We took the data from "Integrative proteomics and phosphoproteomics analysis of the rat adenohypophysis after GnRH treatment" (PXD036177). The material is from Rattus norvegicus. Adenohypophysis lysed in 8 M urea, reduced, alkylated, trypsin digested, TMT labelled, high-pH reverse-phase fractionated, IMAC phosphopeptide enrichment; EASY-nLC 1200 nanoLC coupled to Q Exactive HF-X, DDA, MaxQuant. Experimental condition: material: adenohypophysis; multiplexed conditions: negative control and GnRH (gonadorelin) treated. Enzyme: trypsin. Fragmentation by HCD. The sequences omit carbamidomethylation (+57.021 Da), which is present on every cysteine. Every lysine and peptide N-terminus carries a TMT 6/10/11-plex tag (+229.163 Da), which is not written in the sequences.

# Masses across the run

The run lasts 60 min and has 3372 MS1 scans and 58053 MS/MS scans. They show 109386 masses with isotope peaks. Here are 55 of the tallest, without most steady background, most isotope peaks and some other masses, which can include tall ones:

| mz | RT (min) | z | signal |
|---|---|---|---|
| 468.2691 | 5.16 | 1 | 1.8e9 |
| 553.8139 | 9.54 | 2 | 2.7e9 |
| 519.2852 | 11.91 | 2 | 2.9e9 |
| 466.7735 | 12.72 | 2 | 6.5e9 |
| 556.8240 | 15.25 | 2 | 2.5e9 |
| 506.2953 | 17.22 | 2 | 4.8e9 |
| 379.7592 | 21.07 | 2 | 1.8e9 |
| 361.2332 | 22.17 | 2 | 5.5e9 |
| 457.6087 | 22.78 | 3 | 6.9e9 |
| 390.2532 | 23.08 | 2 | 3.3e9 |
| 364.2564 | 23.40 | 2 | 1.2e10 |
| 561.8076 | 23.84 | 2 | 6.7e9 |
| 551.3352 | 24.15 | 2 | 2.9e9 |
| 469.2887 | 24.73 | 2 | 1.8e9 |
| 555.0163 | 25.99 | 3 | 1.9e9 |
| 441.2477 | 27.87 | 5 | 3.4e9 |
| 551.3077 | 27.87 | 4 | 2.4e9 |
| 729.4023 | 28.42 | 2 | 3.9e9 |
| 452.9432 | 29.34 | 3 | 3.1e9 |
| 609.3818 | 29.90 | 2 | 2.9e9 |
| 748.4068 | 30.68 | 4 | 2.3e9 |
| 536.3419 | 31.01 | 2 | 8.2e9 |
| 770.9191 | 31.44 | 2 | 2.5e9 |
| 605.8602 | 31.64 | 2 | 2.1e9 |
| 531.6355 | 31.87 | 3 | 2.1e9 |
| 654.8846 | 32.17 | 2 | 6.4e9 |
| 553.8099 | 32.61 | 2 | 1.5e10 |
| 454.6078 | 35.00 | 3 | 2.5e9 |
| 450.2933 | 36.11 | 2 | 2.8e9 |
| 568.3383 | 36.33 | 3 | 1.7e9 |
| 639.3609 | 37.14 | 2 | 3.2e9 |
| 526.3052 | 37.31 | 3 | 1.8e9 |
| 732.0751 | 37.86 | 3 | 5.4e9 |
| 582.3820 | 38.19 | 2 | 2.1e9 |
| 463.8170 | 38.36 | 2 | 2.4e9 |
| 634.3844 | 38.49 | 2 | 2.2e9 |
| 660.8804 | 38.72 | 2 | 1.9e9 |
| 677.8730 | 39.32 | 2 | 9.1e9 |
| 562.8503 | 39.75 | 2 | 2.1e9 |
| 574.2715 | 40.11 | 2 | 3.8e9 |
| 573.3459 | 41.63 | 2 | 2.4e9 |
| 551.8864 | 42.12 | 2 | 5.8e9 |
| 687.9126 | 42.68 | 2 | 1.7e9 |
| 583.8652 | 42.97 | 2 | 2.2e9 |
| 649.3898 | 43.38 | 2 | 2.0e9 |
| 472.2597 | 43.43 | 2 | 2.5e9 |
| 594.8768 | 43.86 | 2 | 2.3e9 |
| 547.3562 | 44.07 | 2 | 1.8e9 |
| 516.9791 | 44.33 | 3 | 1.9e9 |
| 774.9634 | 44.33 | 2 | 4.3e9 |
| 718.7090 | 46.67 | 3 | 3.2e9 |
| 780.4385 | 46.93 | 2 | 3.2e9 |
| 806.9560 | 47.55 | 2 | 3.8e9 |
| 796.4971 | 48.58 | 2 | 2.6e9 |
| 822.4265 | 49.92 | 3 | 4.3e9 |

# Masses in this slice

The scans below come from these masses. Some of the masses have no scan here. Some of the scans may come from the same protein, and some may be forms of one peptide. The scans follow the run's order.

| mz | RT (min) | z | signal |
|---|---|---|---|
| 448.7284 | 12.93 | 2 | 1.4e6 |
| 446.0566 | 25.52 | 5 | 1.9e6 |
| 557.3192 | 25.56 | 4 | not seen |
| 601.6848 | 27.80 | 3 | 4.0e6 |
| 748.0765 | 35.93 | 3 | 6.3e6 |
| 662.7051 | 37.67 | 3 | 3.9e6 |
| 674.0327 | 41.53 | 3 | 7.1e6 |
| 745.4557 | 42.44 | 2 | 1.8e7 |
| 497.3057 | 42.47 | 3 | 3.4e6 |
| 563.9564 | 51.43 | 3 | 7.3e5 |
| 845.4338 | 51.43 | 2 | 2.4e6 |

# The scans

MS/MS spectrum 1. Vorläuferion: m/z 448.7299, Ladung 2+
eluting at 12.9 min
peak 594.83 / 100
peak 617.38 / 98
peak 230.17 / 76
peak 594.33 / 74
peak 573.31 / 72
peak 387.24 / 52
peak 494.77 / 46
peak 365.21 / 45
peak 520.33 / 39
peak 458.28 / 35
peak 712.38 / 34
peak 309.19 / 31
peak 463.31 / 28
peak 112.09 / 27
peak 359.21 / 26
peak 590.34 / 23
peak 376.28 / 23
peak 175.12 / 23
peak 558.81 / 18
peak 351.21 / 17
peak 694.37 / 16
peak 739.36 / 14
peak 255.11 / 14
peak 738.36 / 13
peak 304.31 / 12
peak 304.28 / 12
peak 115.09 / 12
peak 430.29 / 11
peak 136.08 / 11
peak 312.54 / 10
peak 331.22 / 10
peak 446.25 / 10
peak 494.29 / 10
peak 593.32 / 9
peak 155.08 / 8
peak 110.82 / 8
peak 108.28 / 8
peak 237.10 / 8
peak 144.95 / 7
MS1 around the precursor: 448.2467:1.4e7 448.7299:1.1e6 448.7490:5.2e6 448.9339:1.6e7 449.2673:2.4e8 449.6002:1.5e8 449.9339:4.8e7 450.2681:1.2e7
Peak assignments: none
Rank 1: unknown

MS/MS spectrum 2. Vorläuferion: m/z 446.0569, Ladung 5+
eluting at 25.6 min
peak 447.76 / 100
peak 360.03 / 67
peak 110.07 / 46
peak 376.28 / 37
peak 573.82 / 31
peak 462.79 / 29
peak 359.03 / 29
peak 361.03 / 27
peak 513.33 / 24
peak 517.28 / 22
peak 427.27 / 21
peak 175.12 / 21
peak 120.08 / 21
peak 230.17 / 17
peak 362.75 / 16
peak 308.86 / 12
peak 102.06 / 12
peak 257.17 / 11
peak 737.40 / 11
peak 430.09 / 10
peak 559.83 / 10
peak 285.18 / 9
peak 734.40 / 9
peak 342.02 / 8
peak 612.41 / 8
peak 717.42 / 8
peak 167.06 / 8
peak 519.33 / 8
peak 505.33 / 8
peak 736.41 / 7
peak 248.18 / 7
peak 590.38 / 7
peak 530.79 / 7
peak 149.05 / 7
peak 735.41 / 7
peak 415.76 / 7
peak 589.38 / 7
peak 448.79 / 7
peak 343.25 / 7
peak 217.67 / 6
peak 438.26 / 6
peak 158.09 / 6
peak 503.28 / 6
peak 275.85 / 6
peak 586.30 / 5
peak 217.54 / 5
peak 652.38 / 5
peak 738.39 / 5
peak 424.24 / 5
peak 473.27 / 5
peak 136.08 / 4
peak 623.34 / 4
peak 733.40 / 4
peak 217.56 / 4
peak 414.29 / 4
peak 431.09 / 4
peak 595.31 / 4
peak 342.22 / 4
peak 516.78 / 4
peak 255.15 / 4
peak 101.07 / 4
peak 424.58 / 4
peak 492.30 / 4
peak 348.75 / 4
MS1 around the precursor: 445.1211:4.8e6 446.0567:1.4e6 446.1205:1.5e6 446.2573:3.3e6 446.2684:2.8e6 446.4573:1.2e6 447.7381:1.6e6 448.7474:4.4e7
Peak assignments: 102.06 (immonium E), 110.07 (immonium H), 120.08 (immonium F), 230.17 (intact tag), 257.17 (y2++), 285.18 (b3+++), 308.86 (b4+++), 342.22 (y4++), 362.75 (b2++), 376.28 (y1), 415.76 (y5++), 427.27 (b3++), 462.79 (b4++), 473.27 (y6++), 513.33 (y2), 519.33 (b5++), 530.79 (y7++), 586.30 (y8-H2O++), 595.31 (y8++), 612.41 (y3)
Rank 1: KHEALEN(+0.98)DFAVHK (0.95)

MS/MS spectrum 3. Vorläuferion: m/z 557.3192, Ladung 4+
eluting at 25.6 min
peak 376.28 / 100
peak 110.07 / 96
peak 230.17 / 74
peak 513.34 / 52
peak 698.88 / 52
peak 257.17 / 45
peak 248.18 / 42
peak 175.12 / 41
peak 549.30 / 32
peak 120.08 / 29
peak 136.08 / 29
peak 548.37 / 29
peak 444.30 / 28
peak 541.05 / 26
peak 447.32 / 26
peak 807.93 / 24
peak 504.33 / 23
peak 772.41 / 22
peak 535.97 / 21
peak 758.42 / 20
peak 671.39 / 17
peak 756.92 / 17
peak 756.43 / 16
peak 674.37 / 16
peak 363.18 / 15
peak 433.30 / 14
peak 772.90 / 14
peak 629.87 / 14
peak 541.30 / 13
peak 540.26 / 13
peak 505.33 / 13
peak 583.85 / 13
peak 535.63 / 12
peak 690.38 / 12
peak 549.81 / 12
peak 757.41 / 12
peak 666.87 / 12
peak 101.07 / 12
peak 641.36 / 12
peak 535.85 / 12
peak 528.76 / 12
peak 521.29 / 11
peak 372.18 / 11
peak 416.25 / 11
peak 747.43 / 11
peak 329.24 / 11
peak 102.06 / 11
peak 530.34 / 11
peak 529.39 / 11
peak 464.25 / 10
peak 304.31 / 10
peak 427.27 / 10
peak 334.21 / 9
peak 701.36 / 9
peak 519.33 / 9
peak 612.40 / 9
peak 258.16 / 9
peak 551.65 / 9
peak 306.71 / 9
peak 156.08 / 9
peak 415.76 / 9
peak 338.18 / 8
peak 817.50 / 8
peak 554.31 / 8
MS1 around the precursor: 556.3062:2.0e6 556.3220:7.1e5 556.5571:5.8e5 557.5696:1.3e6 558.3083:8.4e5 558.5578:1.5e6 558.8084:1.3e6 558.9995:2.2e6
Same neutral mass as scan 2, in a different charge state and at about the same time. Shared peaks include scan 2's b3++, b5++, y1, y2, y2++, y3 and y5++.
Peak assignments: 102.06 (immonium E), 110.07 (immonium H), 120.08 (immonium F), 230.17 (intact tag), 257.17 (y2++), 306.71 (y3++), 376.28 (y1), 415.76 (y5++), 427.27 (b3++), 513.34 (y2), 519.33 (b5++), 583.85 (b6++), 612.40 (y3), 641.36 (b7++), 698.88 (b8++), 772.41 (b9++), 807.93 (b10++)
Rank 1: KHEALEN(+0.98)DFAVHK (0.98)

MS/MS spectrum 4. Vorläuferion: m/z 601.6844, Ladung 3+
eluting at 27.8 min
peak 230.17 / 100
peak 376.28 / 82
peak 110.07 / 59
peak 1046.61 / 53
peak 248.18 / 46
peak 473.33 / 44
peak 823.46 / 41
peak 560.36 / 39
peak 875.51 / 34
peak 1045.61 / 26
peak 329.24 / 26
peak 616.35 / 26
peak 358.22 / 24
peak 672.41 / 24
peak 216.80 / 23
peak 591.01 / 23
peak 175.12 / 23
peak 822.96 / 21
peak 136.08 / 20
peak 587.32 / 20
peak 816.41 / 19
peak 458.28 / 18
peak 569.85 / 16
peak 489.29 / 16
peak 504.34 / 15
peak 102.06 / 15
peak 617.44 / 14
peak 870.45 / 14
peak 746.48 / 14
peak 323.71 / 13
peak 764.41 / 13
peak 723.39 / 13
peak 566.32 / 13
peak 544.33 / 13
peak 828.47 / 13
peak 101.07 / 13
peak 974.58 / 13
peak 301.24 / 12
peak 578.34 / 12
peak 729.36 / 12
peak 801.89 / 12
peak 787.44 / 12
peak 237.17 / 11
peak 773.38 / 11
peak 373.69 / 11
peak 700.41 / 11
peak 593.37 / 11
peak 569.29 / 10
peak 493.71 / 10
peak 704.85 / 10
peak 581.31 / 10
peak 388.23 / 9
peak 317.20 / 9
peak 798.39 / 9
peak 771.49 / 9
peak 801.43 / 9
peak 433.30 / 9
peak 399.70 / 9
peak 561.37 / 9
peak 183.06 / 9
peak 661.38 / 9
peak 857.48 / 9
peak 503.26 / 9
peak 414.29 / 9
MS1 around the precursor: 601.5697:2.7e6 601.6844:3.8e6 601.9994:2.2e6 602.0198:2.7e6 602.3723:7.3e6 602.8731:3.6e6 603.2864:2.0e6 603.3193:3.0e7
Peak assignments: 101.07 (immonium Q), 102.06 (immonium E), 230.17 (intact tag), 317.20 (b1), 323.71 (y3++), 376.28 (y1), 388.23 (y4++), 566.32 (y7++), 672.41 (b4), 771.49 (b5)
Rank 1: SLIEVQEENRK (0.90)

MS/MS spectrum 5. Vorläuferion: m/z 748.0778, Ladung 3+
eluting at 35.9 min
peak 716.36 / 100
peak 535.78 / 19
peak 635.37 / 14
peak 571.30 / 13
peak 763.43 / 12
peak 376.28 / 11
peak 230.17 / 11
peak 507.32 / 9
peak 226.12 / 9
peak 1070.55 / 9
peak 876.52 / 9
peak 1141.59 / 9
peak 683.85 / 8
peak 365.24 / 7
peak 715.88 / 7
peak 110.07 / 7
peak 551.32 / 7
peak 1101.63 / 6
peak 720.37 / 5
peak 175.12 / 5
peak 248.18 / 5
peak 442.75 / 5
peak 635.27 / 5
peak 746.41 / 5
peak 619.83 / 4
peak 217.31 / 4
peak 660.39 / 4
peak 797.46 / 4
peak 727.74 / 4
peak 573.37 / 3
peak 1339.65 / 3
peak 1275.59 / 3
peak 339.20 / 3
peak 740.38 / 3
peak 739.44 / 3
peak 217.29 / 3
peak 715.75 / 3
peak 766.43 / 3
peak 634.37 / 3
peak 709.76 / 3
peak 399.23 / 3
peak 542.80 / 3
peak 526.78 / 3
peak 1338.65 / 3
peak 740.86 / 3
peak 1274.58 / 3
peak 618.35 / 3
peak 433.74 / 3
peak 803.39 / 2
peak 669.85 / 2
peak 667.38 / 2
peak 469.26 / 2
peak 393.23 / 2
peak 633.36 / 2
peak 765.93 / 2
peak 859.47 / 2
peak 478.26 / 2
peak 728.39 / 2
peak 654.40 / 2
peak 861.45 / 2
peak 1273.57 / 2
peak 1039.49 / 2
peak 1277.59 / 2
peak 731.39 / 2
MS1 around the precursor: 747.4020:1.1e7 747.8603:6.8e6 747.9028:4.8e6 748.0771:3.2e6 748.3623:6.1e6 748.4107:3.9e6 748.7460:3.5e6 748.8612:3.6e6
Peak assignments: 110.07 (immonium H), 226.12 (PQ internal), 230.17 (intact tag), 339.20 (PQI internal), 376.28 (y1), 399.23 (b5++), 433.74 (b6-H2O++), 442.75 (b6++), 469.26 (b7-H2O++), 478.26 (b7++), 507.32 (y2), 526.78 (b8-H2O++), 535.78 (b8++), 542.80 (y7-NH3++), 551.32 (y7++), 571.30 (b9++), 573.37 (b3), 618.35 (y3-NH3), 619.83 (b10++), 635.37 (y3), 660.39 (b4), 683.85 (b11++), 731.39 (b12-H2O++), 746.41 (y4-NH3), 763.43 (y4), 797.46 (b5), 876.52 (y5), 1070.55 (b8), 1101.63 (y7), 1141.59 (b9)
Rank 1: LMVSHSADAPQIQQMK (0.99)

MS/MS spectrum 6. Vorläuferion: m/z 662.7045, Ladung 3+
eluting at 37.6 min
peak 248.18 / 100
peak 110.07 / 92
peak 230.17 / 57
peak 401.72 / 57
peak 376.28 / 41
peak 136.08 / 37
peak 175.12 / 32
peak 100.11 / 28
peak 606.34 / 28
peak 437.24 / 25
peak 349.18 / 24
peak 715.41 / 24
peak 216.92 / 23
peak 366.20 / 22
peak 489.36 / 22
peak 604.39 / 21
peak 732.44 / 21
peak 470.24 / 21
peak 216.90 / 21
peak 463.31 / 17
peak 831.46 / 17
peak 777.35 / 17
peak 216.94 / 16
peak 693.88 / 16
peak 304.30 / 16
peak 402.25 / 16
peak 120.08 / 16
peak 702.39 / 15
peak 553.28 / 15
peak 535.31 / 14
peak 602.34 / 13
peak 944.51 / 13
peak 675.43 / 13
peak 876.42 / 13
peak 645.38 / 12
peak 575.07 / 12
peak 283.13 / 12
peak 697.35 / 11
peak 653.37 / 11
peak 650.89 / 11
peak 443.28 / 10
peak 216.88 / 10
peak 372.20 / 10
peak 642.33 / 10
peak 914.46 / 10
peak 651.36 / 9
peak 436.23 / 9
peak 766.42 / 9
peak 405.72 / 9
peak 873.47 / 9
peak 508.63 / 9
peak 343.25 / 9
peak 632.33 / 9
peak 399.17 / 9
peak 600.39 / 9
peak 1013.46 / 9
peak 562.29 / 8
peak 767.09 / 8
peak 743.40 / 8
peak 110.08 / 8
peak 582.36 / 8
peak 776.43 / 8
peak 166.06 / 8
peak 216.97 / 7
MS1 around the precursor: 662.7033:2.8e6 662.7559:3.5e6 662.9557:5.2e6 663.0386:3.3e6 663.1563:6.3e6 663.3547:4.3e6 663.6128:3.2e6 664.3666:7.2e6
Peak assignments: 110.07 (immonium H), 230.17 (intact tag), 349.18 (b4++), 376.28 (y1), 405.72 (b5++), 470.24 (b6++), 489.36 (y2), 562.29 (b8-H2O++), 604.39 (y3), 645.38 (y9++), 697.35 (b4), 715.41 (y4-NH3), 732.44 (y4)
Rank 1: NSHEIETTLQDIK (0.99)

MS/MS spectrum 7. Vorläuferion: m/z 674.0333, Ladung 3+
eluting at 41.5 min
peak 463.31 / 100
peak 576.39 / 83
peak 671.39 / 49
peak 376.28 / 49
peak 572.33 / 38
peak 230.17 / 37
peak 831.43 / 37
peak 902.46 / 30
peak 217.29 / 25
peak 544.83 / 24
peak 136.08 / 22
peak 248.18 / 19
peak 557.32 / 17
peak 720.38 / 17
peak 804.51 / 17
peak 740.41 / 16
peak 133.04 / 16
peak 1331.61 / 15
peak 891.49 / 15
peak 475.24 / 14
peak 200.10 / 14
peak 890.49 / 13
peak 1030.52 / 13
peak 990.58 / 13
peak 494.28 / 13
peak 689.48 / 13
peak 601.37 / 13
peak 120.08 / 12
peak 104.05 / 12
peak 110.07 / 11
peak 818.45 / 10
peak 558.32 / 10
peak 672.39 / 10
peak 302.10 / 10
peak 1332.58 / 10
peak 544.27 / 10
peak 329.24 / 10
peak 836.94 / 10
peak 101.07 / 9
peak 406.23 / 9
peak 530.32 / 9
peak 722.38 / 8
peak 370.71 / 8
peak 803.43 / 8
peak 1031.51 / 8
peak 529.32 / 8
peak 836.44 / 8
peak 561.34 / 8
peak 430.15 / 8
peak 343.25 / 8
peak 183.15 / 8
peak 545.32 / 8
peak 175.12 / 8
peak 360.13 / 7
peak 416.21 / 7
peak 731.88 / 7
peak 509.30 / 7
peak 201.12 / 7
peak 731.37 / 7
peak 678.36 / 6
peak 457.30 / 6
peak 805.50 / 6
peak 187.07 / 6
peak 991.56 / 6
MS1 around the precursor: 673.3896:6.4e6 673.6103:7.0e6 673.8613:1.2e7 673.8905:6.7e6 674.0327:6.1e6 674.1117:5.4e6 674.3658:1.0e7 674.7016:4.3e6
Peak assignments: 101.07 (immonium Q), 133.04 (immonium C(cam)), 187.07 (GE internal), 200.10 (AQ internal), 201.12 (LS internal), 230.17 (intact tag), 302.10 (GED internal), 329.24 (b1), 360.13 (CAQ internal), 376.28 (y1), 457.30 (b2), 463.31 (y2), 572.33 (b3), 576.39 (y3), 671.39 (b4), 689.48 (y4), 803.43 (a5), 804.51 (y5), 831.43 (b5), 902.46 (b6), 990.58 (y7), 1030.52 (b7), 1331.61 (b10)
Rank 1: VQDVCAQGEDILSK (0.99)

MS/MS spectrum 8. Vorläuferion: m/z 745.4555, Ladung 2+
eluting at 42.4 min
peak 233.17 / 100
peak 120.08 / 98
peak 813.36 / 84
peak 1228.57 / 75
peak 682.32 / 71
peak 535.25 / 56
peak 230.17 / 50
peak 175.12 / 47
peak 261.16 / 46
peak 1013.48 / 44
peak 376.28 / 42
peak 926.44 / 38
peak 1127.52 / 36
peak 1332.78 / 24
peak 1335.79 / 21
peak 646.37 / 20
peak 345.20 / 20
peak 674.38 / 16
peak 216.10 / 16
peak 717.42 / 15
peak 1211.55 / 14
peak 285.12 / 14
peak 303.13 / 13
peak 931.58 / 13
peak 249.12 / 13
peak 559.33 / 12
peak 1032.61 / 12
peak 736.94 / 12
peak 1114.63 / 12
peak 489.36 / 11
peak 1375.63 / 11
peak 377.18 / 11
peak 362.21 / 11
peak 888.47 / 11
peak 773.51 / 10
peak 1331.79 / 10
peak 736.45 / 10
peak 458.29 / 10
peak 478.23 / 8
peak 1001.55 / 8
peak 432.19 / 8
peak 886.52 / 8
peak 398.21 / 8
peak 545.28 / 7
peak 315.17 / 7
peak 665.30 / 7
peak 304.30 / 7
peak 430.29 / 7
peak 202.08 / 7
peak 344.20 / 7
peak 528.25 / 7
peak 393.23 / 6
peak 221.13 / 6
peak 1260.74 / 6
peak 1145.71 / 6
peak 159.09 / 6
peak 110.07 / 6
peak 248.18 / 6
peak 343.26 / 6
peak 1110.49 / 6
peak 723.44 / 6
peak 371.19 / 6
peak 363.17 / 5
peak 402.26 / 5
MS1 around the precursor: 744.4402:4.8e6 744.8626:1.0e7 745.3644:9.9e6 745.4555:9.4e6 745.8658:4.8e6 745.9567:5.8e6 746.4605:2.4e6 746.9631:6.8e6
Peak assignments: 230.17 (intact tag), 345.20 (b1), 376.28 (y1), 430.29 (a2), 458.29 (b2), 489.36 (y2), 559.33 (b3), 646.37 (b4), 736.45 (parent-H2O++), 736.94 (parent-NH3++), 773.51 (y5), 888.47 (b7), 931.58 (y7), 1001.55 (b8), 1032.61 (y8), 1114.63 (b9), 1145.71 (y9)
Rank 1: DLTSAGNLLK (0.99)

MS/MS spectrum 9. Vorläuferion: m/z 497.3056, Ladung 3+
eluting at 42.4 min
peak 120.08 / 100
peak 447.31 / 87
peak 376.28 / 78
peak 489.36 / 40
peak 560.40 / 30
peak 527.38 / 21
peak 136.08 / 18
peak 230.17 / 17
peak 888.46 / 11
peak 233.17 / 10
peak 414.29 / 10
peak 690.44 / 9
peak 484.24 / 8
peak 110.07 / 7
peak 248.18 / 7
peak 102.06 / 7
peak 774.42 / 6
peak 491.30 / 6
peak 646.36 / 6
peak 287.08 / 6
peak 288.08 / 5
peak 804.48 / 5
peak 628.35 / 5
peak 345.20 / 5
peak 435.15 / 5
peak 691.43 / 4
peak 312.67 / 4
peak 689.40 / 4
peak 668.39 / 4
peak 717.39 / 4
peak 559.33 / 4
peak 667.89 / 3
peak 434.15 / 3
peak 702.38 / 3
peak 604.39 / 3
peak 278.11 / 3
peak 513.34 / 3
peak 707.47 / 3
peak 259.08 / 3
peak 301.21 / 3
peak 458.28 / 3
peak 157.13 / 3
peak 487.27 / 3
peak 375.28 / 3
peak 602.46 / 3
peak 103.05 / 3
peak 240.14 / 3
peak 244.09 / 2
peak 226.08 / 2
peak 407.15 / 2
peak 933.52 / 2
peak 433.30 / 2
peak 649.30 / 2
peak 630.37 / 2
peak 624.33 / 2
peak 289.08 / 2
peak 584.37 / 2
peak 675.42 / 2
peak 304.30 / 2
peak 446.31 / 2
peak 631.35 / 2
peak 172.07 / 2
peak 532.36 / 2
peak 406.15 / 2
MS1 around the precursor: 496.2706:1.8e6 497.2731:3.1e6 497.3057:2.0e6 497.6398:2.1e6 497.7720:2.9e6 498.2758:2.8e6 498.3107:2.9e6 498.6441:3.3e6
The same neutral mass as scan 8, in a different charge state and at about the same time. Shared peaks include that scan's b1, b2, b3, b4, b7, y1 and y2.
Peak assignments: 230.17 (intact tag), 345.20 (b1), 376.28 (y1), 458.28 (b2), 489.36 (y2), 491.30 (parent-H2O+++), 559.33 (b3), 628.35 (b4-H2O), 646.36 (b4), 717.39 (b5), 774.42 (b6), 888.46 (b7)
Rank 1: DLTSAGNLLK (0.99)

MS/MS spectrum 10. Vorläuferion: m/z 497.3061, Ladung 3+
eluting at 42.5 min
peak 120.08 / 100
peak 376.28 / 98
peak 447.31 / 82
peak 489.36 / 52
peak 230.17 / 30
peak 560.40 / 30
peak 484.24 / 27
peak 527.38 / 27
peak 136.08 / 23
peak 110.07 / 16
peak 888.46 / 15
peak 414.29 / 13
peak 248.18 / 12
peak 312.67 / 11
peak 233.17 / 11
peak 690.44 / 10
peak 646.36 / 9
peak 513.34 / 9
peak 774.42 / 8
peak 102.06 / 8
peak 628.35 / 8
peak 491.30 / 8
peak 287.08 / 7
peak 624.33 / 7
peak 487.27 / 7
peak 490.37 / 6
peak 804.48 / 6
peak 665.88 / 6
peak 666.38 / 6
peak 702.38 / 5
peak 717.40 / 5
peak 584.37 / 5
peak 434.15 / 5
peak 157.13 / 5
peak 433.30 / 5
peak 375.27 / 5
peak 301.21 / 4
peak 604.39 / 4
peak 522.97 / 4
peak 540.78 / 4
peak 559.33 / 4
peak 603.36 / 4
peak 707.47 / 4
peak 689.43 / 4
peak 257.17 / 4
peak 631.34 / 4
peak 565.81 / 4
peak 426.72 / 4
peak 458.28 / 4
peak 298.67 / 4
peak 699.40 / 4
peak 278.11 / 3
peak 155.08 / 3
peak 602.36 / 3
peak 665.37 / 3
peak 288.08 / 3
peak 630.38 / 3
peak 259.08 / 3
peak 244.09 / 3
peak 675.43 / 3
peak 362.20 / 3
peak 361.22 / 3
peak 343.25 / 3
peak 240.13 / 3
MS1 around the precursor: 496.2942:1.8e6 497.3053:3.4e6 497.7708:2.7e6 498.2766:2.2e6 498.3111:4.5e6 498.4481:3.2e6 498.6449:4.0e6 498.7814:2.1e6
The same neutral mass as scan 8, in a different charge state and at about the same time. Recurring here: scan 8's b2, b3, b4, b7, y1 and y2.
Peak assignments: 230.17 (intact tag), 376.28 (y1), 458.28 (b2), 489.36 (y2), 491.30 (parent-H2O+++), 559.33 (b3), 628.35 (b4-H2O), 646.36 (b4), 717.40 (b5), 774.42 (b6), 888.46 (b7)
Rank 1: DLTSAGNLLK (0.99)

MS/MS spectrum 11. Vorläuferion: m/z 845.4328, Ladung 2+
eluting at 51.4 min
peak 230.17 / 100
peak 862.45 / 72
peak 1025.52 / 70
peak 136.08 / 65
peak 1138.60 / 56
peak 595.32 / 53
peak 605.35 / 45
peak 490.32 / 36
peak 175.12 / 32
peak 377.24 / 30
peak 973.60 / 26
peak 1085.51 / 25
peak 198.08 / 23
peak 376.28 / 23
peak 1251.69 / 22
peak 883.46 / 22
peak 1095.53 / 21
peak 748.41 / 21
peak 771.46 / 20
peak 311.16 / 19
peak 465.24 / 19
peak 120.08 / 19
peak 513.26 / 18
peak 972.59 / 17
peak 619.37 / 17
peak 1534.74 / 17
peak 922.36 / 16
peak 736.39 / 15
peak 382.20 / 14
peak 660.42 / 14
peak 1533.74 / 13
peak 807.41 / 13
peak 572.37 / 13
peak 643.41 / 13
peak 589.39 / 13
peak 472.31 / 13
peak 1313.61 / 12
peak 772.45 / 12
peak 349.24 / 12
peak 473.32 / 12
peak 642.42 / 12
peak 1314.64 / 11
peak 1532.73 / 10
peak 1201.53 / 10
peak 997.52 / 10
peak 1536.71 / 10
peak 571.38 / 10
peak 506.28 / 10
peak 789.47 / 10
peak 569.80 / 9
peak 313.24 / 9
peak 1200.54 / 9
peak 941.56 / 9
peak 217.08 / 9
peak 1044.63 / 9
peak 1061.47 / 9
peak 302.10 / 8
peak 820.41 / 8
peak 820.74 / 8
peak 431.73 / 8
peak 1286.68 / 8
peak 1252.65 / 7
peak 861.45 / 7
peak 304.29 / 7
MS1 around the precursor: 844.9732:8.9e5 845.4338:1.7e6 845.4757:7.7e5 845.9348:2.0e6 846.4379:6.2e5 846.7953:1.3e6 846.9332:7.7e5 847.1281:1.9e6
Peak assignments: 120.08 (immonium F), 175.12 (y1), 230.17 (intact tag), 349.24 (a1), 377.24 (b1), 472.31 (b2-H2O), 490.32 (b2), 595.32 (y5), 605.35 (b3), 736.39 (b4), 807.41 (y7), 883.46 (b5), 1085.51 (y9), 1095.53 (b7), 1200.54 (y10), 1201.53 (y10 isotope), 1313.61 (y11)
Rank 1: FIDMFPDSSFVR (0.99)

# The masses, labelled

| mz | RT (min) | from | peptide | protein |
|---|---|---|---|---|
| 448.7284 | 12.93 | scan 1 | unlabelled | - |
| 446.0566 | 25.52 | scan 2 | KHEALEN(+0.98)DFAVHK | Spta1 |
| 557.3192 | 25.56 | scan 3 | KHEALEN(+0.98)DFAVHK | Spta1 |
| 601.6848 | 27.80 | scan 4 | SLIEVQEENRK | Thada |
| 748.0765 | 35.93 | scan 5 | LMVSHSADAPQIQQMK | Spta1 |
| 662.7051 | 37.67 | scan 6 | NSHEIETTLQDIK | Spta1 |
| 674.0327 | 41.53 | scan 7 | VQDVCAQGEDILSK | Spta1 |
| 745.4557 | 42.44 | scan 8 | DLTSAGNLLK | Spta1 |
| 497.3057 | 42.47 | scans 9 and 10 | DLTSAGNLLK | Spta1 |
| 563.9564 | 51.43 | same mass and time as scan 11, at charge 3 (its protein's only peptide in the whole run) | FIDMFPDSSFVR | Supv3l1 (rests on one peptide) |
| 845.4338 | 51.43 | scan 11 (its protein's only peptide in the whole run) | FIDMFPDSSFVR | Supv3l1 (rests on one peptide) |

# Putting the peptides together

- Scans 2, 3, 5, 6, 7, 8, 9 and 10: 5 peptides of Spectrin alpha chain, erythrocytic 1 (Spta1, D4A678). These scans cover residues 328-343, 1360-1372, 1636-1645, 1858-1870 and 1873-1886 of its 2415 residues.